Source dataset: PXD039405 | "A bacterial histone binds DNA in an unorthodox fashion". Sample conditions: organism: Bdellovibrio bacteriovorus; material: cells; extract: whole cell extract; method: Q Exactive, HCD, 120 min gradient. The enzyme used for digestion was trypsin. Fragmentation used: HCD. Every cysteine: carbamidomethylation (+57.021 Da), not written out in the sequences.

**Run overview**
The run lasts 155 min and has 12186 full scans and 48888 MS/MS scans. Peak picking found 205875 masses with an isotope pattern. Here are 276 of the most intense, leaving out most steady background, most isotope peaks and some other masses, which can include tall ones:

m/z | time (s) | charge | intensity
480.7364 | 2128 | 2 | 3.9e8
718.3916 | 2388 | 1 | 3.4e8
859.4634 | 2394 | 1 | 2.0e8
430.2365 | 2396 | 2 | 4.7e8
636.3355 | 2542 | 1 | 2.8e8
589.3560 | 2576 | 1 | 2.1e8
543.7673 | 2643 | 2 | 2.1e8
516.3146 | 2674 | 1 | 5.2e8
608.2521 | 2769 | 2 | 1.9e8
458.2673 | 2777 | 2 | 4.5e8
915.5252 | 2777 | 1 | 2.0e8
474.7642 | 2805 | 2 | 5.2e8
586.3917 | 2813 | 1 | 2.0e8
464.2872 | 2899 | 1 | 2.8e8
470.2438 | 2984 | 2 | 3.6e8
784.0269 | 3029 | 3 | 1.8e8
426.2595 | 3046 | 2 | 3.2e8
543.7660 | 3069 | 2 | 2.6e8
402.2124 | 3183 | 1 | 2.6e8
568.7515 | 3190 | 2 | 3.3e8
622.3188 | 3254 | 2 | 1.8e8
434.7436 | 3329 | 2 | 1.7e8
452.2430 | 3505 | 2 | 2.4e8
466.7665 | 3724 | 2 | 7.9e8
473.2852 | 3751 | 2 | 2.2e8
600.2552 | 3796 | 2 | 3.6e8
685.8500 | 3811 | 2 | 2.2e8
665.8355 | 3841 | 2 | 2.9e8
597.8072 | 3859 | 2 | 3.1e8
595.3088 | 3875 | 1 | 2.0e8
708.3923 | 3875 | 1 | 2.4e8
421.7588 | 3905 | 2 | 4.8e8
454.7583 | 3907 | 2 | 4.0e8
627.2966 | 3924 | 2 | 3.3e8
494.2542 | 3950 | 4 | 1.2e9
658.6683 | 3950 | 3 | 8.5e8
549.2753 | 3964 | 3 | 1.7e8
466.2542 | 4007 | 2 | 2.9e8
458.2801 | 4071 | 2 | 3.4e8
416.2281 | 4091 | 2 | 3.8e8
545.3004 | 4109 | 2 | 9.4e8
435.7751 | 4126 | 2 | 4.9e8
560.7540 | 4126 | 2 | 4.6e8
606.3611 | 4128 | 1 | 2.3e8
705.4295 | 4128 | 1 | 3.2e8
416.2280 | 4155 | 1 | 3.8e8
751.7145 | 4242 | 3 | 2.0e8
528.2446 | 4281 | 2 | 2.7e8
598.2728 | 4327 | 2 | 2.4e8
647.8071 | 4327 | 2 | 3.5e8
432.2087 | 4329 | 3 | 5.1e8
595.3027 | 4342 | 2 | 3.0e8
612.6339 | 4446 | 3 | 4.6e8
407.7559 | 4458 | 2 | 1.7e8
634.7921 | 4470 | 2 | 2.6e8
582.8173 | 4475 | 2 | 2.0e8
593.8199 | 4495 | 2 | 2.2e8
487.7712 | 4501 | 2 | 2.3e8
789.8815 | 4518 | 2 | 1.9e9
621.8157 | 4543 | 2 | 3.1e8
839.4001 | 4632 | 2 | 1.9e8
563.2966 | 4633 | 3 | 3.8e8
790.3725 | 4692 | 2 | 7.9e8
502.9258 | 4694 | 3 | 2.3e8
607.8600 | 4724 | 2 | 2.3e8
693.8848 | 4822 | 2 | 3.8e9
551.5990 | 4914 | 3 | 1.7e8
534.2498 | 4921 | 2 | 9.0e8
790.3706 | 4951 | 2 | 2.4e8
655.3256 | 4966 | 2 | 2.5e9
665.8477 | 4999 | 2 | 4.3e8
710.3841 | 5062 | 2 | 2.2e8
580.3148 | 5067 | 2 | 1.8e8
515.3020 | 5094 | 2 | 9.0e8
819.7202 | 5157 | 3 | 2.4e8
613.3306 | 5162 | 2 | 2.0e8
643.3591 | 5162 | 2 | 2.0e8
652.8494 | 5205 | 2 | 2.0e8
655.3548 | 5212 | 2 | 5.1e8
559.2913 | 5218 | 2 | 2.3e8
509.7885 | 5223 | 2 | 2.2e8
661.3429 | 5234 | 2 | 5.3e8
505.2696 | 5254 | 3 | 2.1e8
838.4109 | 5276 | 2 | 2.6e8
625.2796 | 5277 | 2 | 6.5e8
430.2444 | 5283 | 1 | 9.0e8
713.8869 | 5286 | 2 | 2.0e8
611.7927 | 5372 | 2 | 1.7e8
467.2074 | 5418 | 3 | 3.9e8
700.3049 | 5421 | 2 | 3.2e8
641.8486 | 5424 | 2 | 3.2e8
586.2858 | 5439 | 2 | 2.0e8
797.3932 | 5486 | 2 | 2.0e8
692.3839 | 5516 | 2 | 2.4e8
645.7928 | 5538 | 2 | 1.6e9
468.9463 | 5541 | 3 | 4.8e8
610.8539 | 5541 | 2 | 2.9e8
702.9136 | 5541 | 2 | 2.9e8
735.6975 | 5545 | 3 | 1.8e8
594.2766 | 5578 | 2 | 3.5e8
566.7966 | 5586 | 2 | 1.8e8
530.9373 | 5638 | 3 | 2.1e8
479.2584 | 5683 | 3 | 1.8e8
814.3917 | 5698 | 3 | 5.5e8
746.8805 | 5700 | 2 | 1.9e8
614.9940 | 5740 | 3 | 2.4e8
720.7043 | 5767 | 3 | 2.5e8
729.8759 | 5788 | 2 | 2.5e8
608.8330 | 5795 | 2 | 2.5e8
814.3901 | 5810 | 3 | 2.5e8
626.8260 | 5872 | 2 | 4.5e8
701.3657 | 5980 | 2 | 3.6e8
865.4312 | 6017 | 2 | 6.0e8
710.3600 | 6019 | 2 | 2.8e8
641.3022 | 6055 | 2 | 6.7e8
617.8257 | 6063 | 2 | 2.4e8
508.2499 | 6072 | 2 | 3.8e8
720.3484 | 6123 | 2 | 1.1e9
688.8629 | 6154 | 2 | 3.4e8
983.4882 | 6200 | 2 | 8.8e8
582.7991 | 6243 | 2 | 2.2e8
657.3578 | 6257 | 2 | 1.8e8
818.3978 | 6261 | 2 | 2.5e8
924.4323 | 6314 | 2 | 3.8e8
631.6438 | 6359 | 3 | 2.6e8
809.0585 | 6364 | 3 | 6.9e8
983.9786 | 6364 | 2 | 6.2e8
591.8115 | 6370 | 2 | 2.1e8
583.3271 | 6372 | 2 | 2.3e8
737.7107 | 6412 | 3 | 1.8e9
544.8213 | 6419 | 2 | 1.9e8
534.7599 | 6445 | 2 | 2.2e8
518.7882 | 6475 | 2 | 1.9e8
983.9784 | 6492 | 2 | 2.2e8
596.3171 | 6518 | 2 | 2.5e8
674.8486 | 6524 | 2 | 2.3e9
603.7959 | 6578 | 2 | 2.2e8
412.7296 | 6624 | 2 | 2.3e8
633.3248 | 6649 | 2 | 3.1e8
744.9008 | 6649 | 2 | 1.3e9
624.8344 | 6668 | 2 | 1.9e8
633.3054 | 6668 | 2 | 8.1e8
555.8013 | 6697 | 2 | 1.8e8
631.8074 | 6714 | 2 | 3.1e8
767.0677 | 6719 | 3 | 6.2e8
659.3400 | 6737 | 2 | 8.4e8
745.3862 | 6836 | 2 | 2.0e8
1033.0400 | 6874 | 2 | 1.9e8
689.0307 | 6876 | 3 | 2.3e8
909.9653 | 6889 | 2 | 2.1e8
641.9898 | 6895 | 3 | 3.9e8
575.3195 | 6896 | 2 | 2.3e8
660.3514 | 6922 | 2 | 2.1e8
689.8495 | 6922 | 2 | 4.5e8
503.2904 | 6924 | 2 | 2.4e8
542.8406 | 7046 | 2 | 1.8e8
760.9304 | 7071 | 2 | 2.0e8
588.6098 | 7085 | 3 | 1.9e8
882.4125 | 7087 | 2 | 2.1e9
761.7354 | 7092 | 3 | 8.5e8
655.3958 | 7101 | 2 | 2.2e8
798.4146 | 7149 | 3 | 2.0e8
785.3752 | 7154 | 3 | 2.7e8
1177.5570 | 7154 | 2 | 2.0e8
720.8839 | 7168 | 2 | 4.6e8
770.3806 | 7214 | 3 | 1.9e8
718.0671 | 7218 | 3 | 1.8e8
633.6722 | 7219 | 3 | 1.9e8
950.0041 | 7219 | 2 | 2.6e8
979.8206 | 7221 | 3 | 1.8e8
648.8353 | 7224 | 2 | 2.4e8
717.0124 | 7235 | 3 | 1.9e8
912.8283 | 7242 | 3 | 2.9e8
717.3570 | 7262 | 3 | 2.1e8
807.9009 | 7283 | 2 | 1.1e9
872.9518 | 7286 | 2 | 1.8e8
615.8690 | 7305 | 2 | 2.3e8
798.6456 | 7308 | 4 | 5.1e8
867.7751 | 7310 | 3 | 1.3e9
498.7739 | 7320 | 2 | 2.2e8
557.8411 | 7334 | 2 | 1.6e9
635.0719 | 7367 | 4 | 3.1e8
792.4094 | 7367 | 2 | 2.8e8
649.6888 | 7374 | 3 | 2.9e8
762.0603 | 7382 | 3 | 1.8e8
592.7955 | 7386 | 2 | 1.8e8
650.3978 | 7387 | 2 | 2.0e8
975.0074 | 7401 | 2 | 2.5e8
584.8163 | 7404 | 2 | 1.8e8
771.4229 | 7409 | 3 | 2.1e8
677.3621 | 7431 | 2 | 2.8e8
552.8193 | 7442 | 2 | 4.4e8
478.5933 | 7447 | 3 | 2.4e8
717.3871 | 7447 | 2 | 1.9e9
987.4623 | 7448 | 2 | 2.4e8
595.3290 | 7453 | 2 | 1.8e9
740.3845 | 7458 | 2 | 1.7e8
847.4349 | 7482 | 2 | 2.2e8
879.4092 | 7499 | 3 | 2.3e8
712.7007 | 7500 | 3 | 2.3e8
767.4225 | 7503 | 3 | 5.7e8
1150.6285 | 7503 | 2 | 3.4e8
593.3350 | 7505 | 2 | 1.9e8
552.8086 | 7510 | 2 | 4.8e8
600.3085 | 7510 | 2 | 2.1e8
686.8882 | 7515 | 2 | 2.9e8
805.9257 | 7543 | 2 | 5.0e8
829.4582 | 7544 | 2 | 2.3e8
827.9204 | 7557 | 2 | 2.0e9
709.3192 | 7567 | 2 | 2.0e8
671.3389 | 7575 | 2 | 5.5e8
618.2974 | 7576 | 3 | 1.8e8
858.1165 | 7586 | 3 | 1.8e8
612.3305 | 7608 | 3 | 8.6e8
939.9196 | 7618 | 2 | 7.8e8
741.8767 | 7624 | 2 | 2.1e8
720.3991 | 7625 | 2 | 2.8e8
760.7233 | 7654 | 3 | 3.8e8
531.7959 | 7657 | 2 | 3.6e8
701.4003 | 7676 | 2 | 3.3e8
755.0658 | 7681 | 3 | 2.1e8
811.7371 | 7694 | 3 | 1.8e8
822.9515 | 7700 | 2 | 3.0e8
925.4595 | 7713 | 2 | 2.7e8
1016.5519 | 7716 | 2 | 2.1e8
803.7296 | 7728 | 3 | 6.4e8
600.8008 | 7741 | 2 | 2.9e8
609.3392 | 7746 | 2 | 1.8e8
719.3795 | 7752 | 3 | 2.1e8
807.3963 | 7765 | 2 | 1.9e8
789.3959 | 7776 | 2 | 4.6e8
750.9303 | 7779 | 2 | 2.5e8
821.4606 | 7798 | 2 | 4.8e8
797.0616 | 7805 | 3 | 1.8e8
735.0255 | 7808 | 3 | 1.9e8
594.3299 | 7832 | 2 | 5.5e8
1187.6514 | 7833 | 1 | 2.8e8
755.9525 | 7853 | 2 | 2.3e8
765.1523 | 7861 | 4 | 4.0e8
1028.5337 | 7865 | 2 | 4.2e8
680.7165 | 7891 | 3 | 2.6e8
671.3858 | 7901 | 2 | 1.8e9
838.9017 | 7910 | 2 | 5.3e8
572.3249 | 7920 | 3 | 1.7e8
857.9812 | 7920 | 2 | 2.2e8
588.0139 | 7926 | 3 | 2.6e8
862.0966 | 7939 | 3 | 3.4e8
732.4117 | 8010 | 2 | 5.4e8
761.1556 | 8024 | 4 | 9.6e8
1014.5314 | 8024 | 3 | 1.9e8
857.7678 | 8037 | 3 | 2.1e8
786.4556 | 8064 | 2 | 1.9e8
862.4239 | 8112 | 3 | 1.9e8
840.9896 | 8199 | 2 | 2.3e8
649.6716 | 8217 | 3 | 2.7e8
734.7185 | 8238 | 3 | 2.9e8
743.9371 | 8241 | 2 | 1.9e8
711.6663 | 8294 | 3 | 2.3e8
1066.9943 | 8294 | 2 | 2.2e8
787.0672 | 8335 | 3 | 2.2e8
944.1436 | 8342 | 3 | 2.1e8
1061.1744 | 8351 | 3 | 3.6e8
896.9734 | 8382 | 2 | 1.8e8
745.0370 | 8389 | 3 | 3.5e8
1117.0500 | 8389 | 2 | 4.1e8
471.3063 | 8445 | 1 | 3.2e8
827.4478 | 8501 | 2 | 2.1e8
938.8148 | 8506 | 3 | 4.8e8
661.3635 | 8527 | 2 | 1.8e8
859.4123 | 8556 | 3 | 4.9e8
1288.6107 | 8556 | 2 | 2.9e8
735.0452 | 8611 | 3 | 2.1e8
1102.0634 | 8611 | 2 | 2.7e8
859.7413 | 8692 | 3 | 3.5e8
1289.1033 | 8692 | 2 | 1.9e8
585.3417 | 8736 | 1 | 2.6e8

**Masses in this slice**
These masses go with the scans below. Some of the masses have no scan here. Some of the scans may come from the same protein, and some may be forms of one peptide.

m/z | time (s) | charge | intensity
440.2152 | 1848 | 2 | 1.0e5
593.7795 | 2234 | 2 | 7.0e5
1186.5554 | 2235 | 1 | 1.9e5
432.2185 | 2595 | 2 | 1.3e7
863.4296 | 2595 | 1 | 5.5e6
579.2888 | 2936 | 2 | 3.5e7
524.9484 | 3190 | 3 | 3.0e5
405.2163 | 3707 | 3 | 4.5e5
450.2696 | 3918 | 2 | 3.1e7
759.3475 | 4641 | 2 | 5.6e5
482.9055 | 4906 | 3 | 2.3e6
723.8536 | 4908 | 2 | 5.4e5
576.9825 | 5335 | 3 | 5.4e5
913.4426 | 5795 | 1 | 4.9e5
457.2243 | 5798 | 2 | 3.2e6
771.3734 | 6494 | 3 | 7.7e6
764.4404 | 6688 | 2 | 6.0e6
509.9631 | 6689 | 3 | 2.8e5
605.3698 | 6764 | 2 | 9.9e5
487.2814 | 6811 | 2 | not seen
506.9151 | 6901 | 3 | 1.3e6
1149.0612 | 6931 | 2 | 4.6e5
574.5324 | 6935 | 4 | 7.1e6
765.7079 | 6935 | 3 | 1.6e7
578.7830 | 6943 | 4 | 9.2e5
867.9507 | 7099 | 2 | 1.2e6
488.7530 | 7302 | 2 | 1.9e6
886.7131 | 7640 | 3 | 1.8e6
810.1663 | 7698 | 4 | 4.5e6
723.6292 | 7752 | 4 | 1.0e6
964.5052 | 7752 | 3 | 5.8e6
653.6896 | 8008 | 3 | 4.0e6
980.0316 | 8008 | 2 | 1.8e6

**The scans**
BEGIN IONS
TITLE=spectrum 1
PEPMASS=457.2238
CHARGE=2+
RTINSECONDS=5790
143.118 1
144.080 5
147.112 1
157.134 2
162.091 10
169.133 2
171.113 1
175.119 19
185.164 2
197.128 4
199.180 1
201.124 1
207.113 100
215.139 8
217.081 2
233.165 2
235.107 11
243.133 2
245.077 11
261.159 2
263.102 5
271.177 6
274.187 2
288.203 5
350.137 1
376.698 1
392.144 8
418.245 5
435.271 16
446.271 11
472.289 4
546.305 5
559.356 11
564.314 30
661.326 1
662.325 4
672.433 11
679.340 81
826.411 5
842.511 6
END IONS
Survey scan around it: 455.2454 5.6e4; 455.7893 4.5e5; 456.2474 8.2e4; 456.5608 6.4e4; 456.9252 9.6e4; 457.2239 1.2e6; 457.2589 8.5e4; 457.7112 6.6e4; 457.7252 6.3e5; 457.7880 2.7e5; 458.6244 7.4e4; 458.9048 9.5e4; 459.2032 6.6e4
Best hit: SFDEFIR, probability 0.99
From: Phosphatidate phosphatase APP1 catalytic domain-containing protein (Bd1034, Q6MP33)
Fragment annotation:
y1 175.12
a2 207.11
int. DE-CO 217.08
int. FI-CO 233.17
b2 235.11
int. DE 245.08
int. FI 261.16
int. FD 263.10
y2-NH3 271.18
y2 288.20
b3 350.14
int. FDE 392.14
y3-NH3 418.25
y3 435.27
y4-H2O 546.31
y4 564.31
y5-H2O 661.33
y5 679.34
y6 826.41

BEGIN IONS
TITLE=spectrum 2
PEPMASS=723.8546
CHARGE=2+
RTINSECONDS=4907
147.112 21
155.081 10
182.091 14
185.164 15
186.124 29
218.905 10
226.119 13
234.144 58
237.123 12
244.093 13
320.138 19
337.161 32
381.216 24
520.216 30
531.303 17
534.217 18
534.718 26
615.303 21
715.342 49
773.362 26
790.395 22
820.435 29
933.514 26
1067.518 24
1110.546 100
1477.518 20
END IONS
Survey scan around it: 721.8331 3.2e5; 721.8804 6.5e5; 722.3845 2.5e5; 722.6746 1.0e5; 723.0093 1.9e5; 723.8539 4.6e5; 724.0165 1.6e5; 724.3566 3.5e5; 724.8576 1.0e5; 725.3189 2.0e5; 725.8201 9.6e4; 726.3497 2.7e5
Best hit: QAHPQIDFEFSK, probability 0.90
From: histidine kinase (ntrY, Q6MIW0)
Fragment annotation:
y1 147.11
b2-H2O 182.09
int. PQ 226.12
y2 234.14
b3-NH3 320.14
b3 337.16
y3 381.22
y10-H2O++ 615.30
precursor-NH3++ 715.34
b7-NH3 773.36
b7 790.40
y9 1110.55

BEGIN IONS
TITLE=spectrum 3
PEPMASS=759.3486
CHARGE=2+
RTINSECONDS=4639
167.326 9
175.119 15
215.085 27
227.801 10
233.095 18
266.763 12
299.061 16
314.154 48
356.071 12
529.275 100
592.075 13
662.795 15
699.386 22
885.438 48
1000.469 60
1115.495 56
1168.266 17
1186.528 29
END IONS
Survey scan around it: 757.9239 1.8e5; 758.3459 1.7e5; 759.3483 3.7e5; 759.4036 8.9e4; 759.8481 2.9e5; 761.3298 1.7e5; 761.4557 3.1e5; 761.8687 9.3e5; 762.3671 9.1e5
Best hit: MTVADN[Deamidated]GEGIPAADR, probability 0.99
From: histidine kinase (ntrY, Q6MIW0)
Fragment annotation:
y1 175.12
b2-H2O 215.09
b2 233.10
b3-H2O 314.15
y5 529.28
y7 699.39
y9 885.44
y10 1000.47
y11 1115.50
y12 1186.53

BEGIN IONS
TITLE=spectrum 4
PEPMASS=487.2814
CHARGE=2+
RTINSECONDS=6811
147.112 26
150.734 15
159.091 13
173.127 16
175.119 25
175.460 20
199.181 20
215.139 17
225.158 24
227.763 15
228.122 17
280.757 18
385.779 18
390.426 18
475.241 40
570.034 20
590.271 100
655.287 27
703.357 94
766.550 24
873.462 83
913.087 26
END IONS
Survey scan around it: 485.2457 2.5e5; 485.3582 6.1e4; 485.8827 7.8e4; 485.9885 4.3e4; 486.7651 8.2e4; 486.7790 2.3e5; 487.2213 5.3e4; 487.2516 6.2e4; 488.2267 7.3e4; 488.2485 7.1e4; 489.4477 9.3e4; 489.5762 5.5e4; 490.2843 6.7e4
Best hit: unassigned

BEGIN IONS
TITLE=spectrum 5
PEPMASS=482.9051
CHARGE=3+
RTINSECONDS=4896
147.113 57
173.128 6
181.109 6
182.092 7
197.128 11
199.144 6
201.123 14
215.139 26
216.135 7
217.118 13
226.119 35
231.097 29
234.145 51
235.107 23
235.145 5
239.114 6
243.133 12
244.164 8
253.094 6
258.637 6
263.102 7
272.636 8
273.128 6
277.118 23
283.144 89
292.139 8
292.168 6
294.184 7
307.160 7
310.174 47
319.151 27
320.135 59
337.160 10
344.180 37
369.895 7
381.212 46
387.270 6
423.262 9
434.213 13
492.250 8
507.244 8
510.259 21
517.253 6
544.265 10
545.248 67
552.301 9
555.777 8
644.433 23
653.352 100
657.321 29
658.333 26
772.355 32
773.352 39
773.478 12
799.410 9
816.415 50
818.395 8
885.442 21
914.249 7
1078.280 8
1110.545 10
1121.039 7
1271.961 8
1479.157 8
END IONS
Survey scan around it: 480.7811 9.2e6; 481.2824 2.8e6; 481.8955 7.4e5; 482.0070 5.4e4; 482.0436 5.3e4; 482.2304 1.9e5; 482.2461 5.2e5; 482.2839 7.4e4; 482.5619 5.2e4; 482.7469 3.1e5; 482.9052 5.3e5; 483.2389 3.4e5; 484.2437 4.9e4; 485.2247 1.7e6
Same neutral mass as scan 2, in a different charge state and at about the same time. Shared peaks include that scan's b3, y1, y2, y3 and y9.
Best hit: QAHPQIDFEFSK, probability 0.99
From: histidine kinase (ntrY, Q6MIW0)
Fragment annotation:
y1 147.11
b2-H2O 182.09
y2-H2O 216.14
y2-NH3 217.12
int. PQ 226.12
y2 234.15
int. FS 235.11
int. DF 263.10
b5-H2O++ 272.64
b5-NH3++ 273.13
int. FE 277.12
b3-H2O 319.15
b3-NH3 320.14
b3 337.16
y3 381.21
b4 434.21
y4-H2O 492.25
y8++ 507.24
y4 510.26
b5-H2O 544.27
b5-NH3 545.25
y9++ 555.78
y5 657.32
b6-NH3 658.33
y6 772.36
b7-NH3 773.35
y7 885.44
y9 1110.55

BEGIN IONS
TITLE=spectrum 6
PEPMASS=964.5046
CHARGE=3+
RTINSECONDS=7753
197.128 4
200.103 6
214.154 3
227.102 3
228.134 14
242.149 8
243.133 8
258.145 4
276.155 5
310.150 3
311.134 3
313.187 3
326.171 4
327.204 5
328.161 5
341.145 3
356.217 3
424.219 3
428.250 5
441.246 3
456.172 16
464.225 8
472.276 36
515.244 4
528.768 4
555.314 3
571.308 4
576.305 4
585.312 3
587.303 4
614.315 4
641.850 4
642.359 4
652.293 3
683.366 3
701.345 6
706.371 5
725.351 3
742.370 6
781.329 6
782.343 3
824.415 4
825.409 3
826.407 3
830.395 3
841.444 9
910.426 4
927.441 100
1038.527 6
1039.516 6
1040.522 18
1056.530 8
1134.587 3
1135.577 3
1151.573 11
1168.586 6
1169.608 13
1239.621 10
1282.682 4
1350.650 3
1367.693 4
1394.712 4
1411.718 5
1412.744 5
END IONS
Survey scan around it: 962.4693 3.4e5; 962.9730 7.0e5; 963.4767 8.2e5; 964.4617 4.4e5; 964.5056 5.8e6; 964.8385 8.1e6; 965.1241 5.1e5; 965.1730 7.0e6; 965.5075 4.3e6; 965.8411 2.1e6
Best hit: LNVTGEQVNTILELQAQIPENDPVEK, probability 0.99
From: Phosphatidate phosphatase APP1 catalytic domain-containing protein (Bd1034, Q6MP33)
Fragment annotation:
int. PV 197.13
int. QA 200.10
int. LQ-CO 214.15
int. PE 227.10
b2 228.13
int. LQ 242.15
int. LE 243.13
y2-H2O 258.15
y2 276.16
int. LQA 313.19
int. PVE 326.17
b3 327.20
int. QAQ 328.16
int. PEN 341.15
int. ILE 356.22
b4 428.25
int. LQAQ 441.25
int. PEND 456.17
y8++ 464.23
y4 472.28
y5 587.30
b6 614.32
int. PENDPV 652.29
y6 701.35
b7-NH3 725.35
b7 742.37
b8-NH3 824.42
y7 830.40
b8 841.44
y8-NH3 910.43
y8 927.44
b10-H2O 1038.53
b10-NH3 1039.52
y9 1040.52
b10 1056.53
y10 1168.59
b11 1169.61
y11 1239.62
y12-NH3 1350.65
y12 1367.69
b13-NH3 1394.71

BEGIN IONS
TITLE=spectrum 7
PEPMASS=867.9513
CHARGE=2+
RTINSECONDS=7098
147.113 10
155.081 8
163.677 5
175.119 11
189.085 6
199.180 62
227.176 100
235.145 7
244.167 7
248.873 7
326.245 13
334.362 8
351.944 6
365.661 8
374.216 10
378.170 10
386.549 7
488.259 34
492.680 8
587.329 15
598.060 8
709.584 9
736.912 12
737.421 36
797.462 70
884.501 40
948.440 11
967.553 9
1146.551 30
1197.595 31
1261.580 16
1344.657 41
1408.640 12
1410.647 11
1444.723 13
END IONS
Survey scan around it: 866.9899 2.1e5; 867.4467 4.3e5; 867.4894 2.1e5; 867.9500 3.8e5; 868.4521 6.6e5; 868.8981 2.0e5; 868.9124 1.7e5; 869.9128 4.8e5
Best hit: ILVFDDM[Oxidation]SPIVNAQR selected as M+1, probability 0.99
From: histidine kinase (ntrY, Q6MIW0)
Fragment annotation:
y1 175.12
a2 199.18
b2 227.18
b3 326.25
y3 374.22
y4 488.26
y5 587.33
y7 797.46
y8 884.50
y10 1146.55
y11-CH4SO 1197.60
y11 1261.58
y12-CH4SO 1344.66
y12 1408.64

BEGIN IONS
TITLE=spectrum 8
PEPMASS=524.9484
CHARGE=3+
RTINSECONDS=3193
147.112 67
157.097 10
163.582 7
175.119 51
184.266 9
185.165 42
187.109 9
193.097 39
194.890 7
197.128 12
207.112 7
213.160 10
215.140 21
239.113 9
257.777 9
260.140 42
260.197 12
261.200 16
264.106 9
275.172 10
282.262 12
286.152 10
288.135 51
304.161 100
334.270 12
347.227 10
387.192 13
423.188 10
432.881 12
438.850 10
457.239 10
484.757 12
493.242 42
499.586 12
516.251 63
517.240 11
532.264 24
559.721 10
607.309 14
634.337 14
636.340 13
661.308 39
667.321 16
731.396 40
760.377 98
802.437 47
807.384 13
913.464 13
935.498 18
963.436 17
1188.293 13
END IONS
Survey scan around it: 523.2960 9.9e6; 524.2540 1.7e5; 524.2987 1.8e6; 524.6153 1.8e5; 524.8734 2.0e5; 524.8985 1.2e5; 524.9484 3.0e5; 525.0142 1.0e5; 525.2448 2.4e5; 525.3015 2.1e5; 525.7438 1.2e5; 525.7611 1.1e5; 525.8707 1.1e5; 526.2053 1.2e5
Best hit: unassigned

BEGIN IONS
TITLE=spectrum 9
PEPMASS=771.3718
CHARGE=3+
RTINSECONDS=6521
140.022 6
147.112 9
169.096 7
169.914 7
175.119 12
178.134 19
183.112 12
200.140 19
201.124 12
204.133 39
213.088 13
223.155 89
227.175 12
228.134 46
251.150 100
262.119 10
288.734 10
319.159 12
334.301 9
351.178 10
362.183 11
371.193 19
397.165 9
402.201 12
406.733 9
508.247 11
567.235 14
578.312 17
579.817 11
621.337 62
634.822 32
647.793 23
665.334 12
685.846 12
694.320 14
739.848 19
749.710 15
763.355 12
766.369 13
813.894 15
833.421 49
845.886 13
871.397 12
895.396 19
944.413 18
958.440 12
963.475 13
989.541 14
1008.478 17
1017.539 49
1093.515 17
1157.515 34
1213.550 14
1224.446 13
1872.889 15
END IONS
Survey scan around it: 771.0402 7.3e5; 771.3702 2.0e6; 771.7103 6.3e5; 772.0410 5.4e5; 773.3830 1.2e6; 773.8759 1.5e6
Best hit: HLEQLPDLAHNVETFTM[Oxidation]DGK selected as M+1, probability 0.99
From: Uncharacterized protein (Bd1072, Q6MP00)
Fragment annotation:
y1 147.11
y2 204.13
int. PD 213.09
a2 223.16
b2 251.15
y3 319.16
b6-NH3++ 351.18
b3-H2O 362.18
int. LEQ 371.19
y4-CH4SO 402.20
b4 508.25
y5 567.24
b5 621.34
b11++ 634.82
y11++ 647.79
y13++ 739.85
precursor-CH4SO+++ 749.71
y15-CH4SO++ 813.89
b7 833.42
y15++ 845.89
y8 944.41
a9 989.54
b9 1017.54
y10-CH4SO 1093.52
y10 1157.52

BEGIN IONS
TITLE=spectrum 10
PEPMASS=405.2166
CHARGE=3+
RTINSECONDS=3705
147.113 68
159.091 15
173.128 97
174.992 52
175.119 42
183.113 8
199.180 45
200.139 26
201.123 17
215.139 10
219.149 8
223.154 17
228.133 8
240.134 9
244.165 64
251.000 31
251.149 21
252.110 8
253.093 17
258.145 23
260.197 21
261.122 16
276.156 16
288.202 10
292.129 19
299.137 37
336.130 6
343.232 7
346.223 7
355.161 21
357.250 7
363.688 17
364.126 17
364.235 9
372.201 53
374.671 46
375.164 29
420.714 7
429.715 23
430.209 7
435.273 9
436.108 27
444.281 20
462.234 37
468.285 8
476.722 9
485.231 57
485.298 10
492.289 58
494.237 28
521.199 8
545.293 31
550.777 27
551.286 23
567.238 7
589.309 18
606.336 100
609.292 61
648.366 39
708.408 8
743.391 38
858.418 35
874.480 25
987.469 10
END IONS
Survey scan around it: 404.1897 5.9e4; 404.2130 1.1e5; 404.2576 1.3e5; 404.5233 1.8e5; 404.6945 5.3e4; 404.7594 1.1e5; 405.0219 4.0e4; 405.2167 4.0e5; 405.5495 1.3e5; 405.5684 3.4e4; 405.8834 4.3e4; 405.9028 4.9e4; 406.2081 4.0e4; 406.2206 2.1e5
Best hit: IIEDHNGFIR, probability 0.99
From: histidine kinase (ntrY, Q6MIW0)
Fragment annotation:
y1 175.12
a2 199.18
y2 288.20
y6-NH3++ 363.69
y6++ 372.20
y7-H2O++ 420.71
y7++ 429.72
y3 435.27
y8-H2O++ 485.23
y4 492.29
y8++ 494.24
y9++ 550.78
y5-NH3 589.31
y5 606.34
y6 743.39
y7 858.42
y8 987.47

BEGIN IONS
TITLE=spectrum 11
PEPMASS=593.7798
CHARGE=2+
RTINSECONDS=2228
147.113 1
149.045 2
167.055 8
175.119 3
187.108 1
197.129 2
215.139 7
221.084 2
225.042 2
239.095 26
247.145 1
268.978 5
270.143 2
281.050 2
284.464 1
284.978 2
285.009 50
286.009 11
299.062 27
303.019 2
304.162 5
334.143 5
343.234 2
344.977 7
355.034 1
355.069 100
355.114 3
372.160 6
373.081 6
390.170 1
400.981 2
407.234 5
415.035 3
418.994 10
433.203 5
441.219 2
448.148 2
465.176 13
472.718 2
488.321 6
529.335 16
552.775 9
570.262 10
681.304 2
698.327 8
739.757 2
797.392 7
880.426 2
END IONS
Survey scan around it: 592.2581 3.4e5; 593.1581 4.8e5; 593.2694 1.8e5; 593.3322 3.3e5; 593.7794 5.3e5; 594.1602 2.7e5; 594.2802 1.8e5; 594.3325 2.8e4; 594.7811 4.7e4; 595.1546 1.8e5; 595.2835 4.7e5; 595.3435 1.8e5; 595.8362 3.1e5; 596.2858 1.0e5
Best hit: ELM[Oxidation]VQHEER, probability 0.90
From: Cytochrome bd-I ubiquinol oxidase subunit 1 (cydA, P0ABJ9, Escherichia coli)
Fragment annotation:
y1 175.12
a2 215.14
y2 304.16
b3-H2O 372.16
b3 390.17
y3 433.20
y7++ 472.72
y4 570.26
y5-NH3 681.30
y5 698.33
y6 797.39
y7-CH4SO 880.43

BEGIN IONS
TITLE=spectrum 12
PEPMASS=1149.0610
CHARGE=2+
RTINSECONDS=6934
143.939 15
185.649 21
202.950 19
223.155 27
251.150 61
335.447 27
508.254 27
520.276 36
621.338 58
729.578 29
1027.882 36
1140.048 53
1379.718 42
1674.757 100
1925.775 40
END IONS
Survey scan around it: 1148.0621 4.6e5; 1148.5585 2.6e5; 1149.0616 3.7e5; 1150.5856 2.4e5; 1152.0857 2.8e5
Best hit: HLEQLPDLAHNVETFTMDGK selected as M+2, probability 0.60; or something else, probability 0.40
From: Uncharacterized protein (Bd1072, Q6MP00), if the peptide is right
Fragment annotation:
a2 223.16
b2 251.15
b4 508.25
b5 621.34
y15 1674.76

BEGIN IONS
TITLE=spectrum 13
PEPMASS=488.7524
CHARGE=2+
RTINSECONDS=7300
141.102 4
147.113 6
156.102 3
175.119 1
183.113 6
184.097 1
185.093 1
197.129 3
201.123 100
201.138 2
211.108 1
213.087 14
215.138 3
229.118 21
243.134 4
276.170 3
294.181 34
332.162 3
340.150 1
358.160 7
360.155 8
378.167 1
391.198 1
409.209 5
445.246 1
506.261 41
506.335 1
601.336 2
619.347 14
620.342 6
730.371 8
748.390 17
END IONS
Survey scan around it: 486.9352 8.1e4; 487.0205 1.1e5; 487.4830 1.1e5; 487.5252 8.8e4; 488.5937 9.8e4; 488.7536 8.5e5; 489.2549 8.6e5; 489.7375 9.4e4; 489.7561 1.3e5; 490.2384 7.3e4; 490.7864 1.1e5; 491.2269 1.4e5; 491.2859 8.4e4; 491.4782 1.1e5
Best hit: DLELPDFK, probability 0.99
From: histidine kinase (ntrY, Q6MIW0)
Fragment annotation:
y1 147.11
int. PD-CO 185.09
a2 201.12
b2-H2O 211.11
int. PD 213.09
int. LE-CO 215.14
b2 229.12
int. LE 243.13
y2-H2O 276.17
y2 294.18
b3-H2O 340.15
b3 358.16
int. PDF 360.16
y3-H2O 391.20
y3 409.21
y4 506.26
y5-H2O 601.34
y5 619.35
y6-H2O 730.37
y6 748.39

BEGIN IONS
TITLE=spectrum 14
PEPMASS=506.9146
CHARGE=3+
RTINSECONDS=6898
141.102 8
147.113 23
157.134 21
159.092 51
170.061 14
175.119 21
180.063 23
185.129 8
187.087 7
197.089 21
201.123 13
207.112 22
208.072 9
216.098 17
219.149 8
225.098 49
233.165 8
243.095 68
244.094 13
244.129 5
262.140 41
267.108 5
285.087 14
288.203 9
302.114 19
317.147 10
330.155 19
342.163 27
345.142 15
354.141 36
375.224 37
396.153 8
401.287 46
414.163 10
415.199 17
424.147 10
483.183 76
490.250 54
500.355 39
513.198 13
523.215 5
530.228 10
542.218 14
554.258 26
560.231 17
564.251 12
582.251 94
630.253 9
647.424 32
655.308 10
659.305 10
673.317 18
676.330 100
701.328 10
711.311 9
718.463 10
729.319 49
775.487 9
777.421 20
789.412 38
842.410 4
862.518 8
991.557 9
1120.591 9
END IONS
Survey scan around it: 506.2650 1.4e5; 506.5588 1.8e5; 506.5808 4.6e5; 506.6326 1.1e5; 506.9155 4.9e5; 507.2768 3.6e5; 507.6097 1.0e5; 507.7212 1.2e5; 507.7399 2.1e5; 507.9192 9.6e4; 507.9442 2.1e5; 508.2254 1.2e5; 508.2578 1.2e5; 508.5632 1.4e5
Best hit: SHEEVFLWDLDK selected as M+1, probability 0.95
From: Phosphatidate phosphatase APP1 catalytic domain-containing protein (Bd1034, Q6MP33)
Fragment annotation:
y1 147.11
imm. W 159.09
b2 225.10
y2-H2O 244.13
y2 262.14
int. HE 267.11
int. WD 302.11
y5-NH3++ 330.16
b3 354.14
y3 375.22
int. HEE 396.15
int. LWD 415.20
b4 483.18
y4 490.25
int. WDLD 530.23
a5 554.26
b5 582.25
y5-NH3 659.31
y5 676.33
a6 701.33
b6-H2O 711.31
b6 729.32
y6 789.41
b7 842.41

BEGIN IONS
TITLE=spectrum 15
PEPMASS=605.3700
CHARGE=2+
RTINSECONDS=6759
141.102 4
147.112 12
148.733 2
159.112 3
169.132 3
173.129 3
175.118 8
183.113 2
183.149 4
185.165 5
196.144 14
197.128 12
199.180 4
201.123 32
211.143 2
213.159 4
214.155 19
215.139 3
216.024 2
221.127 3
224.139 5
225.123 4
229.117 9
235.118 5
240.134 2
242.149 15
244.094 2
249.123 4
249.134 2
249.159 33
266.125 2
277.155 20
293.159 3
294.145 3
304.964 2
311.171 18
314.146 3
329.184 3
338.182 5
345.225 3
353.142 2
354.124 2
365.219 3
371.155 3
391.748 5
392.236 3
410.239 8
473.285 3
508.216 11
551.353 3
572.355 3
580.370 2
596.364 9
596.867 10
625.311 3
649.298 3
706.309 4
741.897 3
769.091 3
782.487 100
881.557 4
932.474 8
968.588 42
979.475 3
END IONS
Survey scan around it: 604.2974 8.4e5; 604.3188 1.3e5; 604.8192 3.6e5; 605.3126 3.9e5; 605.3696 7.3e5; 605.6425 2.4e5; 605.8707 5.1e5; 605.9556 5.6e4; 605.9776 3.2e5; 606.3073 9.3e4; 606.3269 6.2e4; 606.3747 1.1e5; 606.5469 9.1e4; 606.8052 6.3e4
Best hit: QLSVPIVQLGR, probability 0.99
From: histidine kinase (ntrY, Q6MIW0)
Fragment annotation:
int. VP-CO 169.13
int. LS-CO 173.13
y1 175.12
int. LS-H2O 183.11
int. PI-CO 183.15
int. IV-CO 185.17
int. VP 197.13
int. LS 201.12
int. PI 211.14
int. IV 213.16
a2 214.16
b2-H2O 224.14
b2-NH3 225.12
b2 242.15
b3-H2O 311.17
b3 329.18
y3 345.23
y7++ 391.75
b4-H2O 410.24
y4 473.29
int. PIVQL 551.35
y5 572.36
precursor-H2O++ 596.36
precursor-H2O++ M+1 596.87
y7 782.49
y8 881.56
y9 968.59

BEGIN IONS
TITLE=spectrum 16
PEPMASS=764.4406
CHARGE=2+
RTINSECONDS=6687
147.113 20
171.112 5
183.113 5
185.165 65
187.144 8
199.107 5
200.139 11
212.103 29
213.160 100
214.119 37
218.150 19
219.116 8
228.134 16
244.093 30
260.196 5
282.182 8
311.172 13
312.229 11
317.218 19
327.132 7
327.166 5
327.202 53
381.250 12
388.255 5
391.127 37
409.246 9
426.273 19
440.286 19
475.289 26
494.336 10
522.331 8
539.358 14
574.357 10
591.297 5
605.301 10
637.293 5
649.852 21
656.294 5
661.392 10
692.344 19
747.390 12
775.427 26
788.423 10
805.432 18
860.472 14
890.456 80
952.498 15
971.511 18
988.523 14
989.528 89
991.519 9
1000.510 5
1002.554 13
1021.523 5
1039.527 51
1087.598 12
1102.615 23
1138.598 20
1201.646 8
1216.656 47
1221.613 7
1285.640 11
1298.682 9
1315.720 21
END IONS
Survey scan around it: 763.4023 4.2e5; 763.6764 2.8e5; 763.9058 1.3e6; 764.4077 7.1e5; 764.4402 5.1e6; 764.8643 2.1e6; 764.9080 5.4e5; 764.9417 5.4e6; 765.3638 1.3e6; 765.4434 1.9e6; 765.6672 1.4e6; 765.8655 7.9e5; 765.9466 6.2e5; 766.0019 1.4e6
Best hit: VLVNLVDNSVSAVAK, probability 0.85; or VIVNLVDNSVSAVAK, probability 0.10
These differ only by I and L, which have the same mass.
From: histidine kinase (ntrY, Q6MIW0)
Fragment annotation, assuming the first:
y1 147.11
int. AV 171.11
a2 185.17
y2-H2O 200.14
b2 213.16
int. VN 214.12
y2 218.15
int. NL 228.13
b3 312.23
y3 317.22
int. LVN 327.20
y4 388.26
b4-NH3 409.25
b4 426.27
int. LVNL 440.29
y5 475.29
b5-NH3 522.33
b5 539.36
y6 574.36
y13-NH3++ 649.85
y7 661.39
y8 775.43
y9 890.46
y10-H2O 971.51
y10 989.53
y11 1102.62
y12 1216.66
y13-NH3 1298.68
y13 1315.72

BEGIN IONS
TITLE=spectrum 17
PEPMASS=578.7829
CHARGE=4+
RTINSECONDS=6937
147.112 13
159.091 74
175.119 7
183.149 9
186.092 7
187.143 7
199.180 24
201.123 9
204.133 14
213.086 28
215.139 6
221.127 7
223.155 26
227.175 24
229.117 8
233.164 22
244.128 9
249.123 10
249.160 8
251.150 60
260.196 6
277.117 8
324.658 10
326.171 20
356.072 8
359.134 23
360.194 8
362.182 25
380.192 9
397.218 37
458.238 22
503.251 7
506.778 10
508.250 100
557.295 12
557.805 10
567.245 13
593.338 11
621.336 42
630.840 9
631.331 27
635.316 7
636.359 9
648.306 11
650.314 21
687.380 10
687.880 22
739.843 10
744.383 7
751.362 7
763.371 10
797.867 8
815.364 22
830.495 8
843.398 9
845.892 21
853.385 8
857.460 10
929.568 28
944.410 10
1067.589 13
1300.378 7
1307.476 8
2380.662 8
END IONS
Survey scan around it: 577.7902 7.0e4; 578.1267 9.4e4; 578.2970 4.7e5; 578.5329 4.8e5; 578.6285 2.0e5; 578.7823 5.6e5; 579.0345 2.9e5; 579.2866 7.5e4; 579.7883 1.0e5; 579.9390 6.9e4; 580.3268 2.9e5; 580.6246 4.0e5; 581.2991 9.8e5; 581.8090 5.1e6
Best hit: HLEQLPDLAHNVETFTM[Oxidation]DGK selected as M+1, probability 0.99
From: Uncharacterized protein (Bd1072, Q6MP00)
Fragment annotation:
y1 147.11
y2 204.13
a2 223.16
b2 251.15
int. LPD 326.17
b3-H2O 362.18
b3 380.19
b4 508.25
y5 567.25
a5 593.34
b5 621.34
int. PDLAHN 648.31
y6-CH4SO 650.31
y13++ 739.84
y7-CH4SO 751.36
y7 815.36
y15++ 845.89
y8 944.41

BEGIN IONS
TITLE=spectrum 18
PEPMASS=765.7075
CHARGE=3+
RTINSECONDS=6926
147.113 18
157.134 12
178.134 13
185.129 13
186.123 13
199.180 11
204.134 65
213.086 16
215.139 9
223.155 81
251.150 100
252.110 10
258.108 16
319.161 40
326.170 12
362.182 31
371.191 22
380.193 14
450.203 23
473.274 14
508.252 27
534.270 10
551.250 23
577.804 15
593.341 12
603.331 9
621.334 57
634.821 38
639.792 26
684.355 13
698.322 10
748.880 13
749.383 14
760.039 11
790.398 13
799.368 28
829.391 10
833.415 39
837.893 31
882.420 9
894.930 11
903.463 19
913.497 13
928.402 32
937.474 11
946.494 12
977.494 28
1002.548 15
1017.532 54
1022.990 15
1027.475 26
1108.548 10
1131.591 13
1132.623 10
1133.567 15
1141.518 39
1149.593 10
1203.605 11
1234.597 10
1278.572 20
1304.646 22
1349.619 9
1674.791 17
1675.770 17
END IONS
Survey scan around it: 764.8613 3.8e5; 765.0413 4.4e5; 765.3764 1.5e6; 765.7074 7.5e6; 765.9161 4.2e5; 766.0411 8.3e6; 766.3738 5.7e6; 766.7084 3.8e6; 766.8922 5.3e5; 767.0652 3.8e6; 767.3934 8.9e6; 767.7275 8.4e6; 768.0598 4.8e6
Best hit: HLEQLPDLAHNVETFTMDGK, probability 0.99
From: Uncharacterized protein (Bd1072, Q6MP00)
Fragment annotation:
y1 147.11
int. LA-CO 157.13
int. LA 185.13
y2-H2O 186.12
y2 204.13
int. PD 213.09
a2 223.16
b2 251.15
int. HN 252.11
int. EQ 258.11
y3 319.16
int. LPD 326.17
b3-H2O 362.18
int. LEQ 371.19
b3 380.19
y4 450.20
b4 508.25
int. PDLAH 534.27
y5 551.25
b10++ 577.80
a5 593.34
b5-H2O 603.33
b5 621.33
b11++ 634.82
y11++ 639.79
b12++ 684.36
y6 698.32
b13++ 748.88
b13++ M+1 749.38
precursor-NH3+++ 760.04
b14-H2O++ 790.40
y7 799.37
y15-NH3++ 829.39
b7 833.42
y15++ 837.89
y8 928.40
b8 946.49
b9 1017.53
y18++ 1022.99
y9 1027.48
y10 1141.52
y11 1278.57
y12 1349.62
y15 1674.79

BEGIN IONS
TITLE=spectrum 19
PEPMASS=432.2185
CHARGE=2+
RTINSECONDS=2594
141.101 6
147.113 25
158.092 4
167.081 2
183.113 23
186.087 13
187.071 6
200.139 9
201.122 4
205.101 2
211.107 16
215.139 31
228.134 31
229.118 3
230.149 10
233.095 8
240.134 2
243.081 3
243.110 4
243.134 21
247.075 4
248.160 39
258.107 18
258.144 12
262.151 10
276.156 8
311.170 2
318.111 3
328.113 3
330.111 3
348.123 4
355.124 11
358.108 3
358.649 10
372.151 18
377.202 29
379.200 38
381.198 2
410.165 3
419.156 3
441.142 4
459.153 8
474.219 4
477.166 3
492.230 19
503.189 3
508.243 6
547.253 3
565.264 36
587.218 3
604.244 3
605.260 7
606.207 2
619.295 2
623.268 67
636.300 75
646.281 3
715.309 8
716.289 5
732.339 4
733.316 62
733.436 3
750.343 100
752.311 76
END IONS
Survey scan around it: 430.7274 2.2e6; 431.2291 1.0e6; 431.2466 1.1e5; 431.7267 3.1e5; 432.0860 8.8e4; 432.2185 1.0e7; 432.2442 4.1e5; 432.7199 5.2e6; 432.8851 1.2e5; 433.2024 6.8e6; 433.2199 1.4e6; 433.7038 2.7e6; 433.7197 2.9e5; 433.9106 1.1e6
Best hit: INAGEMTK, probability 0.99
From: Uncharacterized protein (Bd1072, Q6MP00)
Fragment annotation:
y1 147.11
int. NA-CO 158.09
int. NA 186.09
int. GE 187.07
a2 200.14
int. MT-CO 205.10
b2-NH3 211.11
b2 228.13
y2-H2O 230.15
int. MT 233.10
int. NAG 243.11
y2 248.16
int. AGE 258.11
int. GEM 318.11
int. NAGE 372.15
y3 379.20
int. GEMT 419.16
y4 508.24
y5-H2O 547.25
y5 565.26
y6 636.30
y7-H2O 732.34
y7-NH3 733.32
y7 750.34
Further peaks fit a co-eluting peptide: IEMDTEK, 2+, precursor 433.20. Ions: b2 243.13, y2 276.16, y3 377.20, y4 492.23, y5 623.27, y6 752.31

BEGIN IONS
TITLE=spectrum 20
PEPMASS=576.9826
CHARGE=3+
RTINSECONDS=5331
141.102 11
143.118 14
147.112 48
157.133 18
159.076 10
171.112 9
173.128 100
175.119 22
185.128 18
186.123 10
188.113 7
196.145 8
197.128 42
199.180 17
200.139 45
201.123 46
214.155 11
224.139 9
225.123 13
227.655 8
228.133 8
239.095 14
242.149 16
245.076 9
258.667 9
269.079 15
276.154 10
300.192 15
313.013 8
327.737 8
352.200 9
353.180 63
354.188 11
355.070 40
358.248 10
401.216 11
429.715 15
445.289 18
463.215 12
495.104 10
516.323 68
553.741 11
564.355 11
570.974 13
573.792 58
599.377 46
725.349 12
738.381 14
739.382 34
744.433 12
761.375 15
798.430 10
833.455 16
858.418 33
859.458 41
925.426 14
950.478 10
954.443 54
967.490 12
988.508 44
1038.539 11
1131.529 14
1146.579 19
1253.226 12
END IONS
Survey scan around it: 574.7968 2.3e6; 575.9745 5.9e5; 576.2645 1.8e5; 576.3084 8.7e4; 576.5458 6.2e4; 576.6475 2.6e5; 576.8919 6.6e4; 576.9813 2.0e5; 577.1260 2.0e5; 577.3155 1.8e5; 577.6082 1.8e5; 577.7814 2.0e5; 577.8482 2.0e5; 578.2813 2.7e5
Best hit: no reliable match

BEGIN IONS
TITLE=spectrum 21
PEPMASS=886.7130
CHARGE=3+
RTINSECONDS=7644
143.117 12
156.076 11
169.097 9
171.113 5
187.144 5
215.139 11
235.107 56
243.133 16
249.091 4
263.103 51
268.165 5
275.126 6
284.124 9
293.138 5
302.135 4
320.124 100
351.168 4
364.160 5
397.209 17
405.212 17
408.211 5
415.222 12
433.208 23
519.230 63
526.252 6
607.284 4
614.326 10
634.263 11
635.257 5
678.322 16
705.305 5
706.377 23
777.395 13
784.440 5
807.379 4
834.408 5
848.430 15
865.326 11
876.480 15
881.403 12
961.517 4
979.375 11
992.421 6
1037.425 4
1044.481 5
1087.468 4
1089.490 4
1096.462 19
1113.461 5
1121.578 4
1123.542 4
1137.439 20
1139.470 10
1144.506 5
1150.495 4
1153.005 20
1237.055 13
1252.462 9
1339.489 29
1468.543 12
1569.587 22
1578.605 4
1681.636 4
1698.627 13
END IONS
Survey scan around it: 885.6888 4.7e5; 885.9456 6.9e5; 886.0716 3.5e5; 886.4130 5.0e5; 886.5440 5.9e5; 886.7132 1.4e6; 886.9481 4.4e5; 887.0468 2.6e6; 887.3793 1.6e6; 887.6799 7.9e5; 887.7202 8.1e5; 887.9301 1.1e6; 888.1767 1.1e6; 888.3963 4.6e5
Best hit: DFGIIEATIETESDGTNCADPEHH, probability 0.99
From: Cation-efflux system membrane protein (Bd2215, Q6ML10)
Fragment annotation:
int. GI-CO 143.12
y1 156.08
int. GI 171.11
int. TI-CO 187.14
int. TI 215.14
a2 235.11
int. IE 243.13
b2 263.10
y2-H2O 275.13
int. ADP 284.12
y2 293.14
int. EAT 302.14
b3 320.12
int. PEH 364.16
a4 405.21
int. IEAT 415.22
b4 433.21
y4 519.23
y5 634.26
y6 705.31
y7 865.33
y8 979.38
y20++ 1113.46
y10 1137.44
y11 1252.46
y12 1339.49
y13 1468.54
y14 1569.59
y15 1698.63

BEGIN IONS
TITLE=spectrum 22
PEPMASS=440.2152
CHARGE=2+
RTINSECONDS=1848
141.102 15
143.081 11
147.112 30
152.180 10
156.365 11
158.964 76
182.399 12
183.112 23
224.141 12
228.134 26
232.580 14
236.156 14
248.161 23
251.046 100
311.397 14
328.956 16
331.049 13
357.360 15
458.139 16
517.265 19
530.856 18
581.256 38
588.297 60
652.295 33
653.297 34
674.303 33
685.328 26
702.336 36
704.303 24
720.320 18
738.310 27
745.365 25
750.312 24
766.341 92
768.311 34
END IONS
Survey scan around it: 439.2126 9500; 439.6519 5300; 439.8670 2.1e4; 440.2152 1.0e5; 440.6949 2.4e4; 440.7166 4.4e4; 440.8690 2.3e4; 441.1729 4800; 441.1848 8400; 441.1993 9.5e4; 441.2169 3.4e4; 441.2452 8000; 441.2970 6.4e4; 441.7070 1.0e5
Relative to scan 19, this peptide measures about 15.99 Da heavier. Shared peaks include that scan's b2, y1 and y2. Moved by the same mass: scan 19's y5 to 581.26, y6 to 652.30, y7 to 766.34.
Best hit: INAGEM[Oxidation]TK, probability 0.99
From: Uncharacterized protein (Bd1072, Q6MP00)
Fragment annotation:
y1 147.11
b2 228.13
y2 248.16
y5-CH4SO 517.27
y5 581.26
y6-CH4SO 588.30
y6 652.30
y7-CH4SO 702.34
y7 766.34

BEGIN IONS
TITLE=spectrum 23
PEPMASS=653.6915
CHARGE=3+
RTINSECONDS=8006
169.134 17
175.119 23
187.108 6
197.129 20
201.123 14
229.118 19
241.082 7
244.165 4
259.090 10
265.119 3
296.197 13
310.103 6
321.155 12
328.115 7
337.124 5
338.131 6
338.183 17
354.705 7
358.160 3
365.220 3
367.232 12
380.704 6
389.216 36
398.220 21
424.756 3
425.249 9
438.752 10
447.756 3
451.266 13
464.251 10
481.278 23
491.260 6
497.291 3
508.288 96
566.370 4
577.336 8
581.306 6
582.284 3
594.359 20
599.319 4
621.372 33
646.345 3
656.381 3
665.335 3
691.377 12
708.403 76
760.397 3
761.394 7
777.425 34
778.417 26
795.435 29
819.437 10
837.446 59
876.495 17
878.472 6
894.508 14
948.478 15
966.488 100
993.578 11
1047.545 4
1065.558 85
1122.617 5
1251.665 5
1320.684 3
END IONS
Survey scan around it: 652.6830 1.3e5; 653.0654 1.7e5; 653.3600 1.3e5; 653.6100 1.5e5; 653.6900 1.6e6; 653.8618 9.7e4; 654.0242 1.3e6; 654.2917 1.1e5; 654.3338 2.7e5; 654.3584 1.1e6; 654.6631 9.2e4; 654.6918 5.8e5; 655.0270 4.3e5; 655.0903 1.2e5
Best hit: PVVANLNSVVEESLGLYR, probability 0.99
From: histidine kinase (ntrY, Q6MIW0)
Fragment annotation:
a2 169.13
y1 175.12
int. SV 187.11
b2 197.13
int. SL 201.12
int. VE 229.12
int. EE-H2O 241.08
int. EE 259.09
b3 296.20
y2-NH3 321.16
y2 338.18
y6++ 354.71
int. VEE 358.16
b4 367.23
y3 451.27
b5-NH3 464.25
b5 481.28
y4-NH3 491.26
y4 508.29
a6 566.37
b6-NH3 577.34
b6 594.36
y5 621.37
b7-NH3 691.38
b7 708.40
b8-H2O 777.43
b8-NH3 778.42
b8 795.44
y7-H2O 819.44
y7 837.45
b9-H2O 876.50
b9 894.51
y8-H2O 948.48
y8 966.49
b10 993.58
y9-H2O 1047.55
y9 1065.56
b11 1122.62
b12 1251.67
b13-H2O 1320.68

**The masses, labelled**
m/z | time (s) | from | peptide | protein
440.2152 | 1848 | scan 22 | INAGEM[Oxidation]TK | Uncharacterized protein (Q6MP00)
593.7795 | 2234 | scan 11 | ELM[Oxidation]VQHEER | cydA
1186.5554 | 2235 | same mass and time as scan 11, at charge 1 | ELM[Oxidation]VQHEER | cydA
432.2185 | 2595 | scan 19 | INAGEMTK | Uncharacterized protein (Q6MP00)
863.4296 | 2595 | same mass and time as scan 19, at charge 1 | INAGEMTK | Uncharacterized protein (Q6MP00)
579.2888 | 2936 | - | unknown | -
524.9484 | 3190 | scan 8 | unknown | -
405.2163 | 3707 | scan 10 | IIEDHNGFIR | ntrY
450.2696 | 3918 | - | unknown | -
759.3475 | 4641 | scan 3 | MTVADN[Deamidated]GEGIPAADR | ntrY
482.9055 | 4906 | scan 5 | QAHPQIDFEFSK | ntrY
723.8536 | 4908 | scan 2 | QAHPQIDFEFSK | ntrY
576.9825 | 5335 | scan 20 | unknown | -
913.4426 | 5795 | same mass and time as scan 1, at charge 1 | SFDEFIR | Phosphatidate phosphatase APP1 catalytic domain-containing protein (Q6MP33)
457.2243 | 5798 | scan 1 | SFDEFIR | Phosphatidate phosphatase APP1 catalytic domain-containing protein (Q6MP33)
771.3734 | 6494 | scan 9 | HLEQLPDLAHNVETFTM[Oxidation]DGK selected as M+1 | Uncharacterized protein (Q6MP00)
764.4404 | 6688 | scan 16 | VLVNLVDNSVSAVAK | ntrY
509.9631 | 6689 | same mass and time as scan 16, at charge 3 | VLVNLVDNSVSAVAK | ntrY
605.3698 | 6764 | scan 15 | QLSVPIVQLGR | ntrY
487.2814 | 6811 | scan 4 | unknown | -
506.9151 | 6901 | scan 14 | SHEEVFLWDLDK selected as M+1 | Phosphatidate phosphatase APP1 catalytic domain-containing protein (Q6MP33)
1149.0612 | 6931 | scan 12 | HLEQLPDLAHNVETFTMDGK selected as M+2 (uncertain) | Uncharacterized protein (Q6MP00), if the peptide is right
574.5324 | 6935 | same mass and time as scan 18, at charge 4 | HLEQLPDLAHNVETFTMDGK | Uncharacterized protein (Q6MP00)
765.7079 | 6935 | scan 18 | HLEQLPDLAHNVETFTMDGK | Uncharacterized protein (Q6MP00)
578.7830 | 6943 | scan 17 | HLEQLPDLAHNVETFTM[Oxidation]DGK selected as M+1 | Uncharacterized protein (Q6MP00)
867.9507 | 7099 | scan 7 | ILVFDDM[Oxidation]SPIVNAQR selected as M+1 | ntrY
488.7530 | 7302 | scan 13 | DLELPDFK | ntrY
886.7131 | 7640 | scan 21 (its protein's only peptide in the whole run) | DFGIIEATIETESDGTNCADPEHH | Cation-efflux system membrane protein (Q6ML10) (rests on one peptide)
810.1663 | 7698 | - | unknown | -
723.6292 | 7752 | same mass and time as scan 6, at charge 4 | LNVTGEQVNTILELQAQIPENDPVEK | Phosphatidate phosphatase APP1 catalytic domain-containing protein (Q6MP33)
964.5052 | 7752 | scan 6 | LNVTGEQVNTILELQAQIPENDPVEK | Phosphatidate phosphatase APP1 catalytic domain-containing protein (Q6MP33)
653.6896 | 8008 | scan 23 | PVVANLNSVVEESLGLYR | ntrY
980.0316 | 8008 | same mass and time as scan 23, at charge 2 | PVVANLNSVVEESLGLYR | ntrY

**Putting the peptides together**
- Scans 1, 6 and 14: 3 peptides of Phosphatidate phosphatase APP1 catalytic domain-containing protein (Bd1034, Q6MP33). These scans cover residues 27-38, 196-221 and 287-293 of its 358 residues.
- Scans 2, 3, 5, 7, 10, 13, 15, 16 and 23: 8 peptides of histidine kinase (ntrY, Q6MIW0). These scans cover residues 329-339, 492-506, 580-617, 626-640, 661-675 and 700-709 of its 737 residues.
- Scans 9, 17, 18, 19 and 22: 2 peptides of Uncharacterized protein (Bd1072, Q6MP00). These scans cover residues 21-28 and 34-53 of its 61 residues. Scan 12 may belong here too.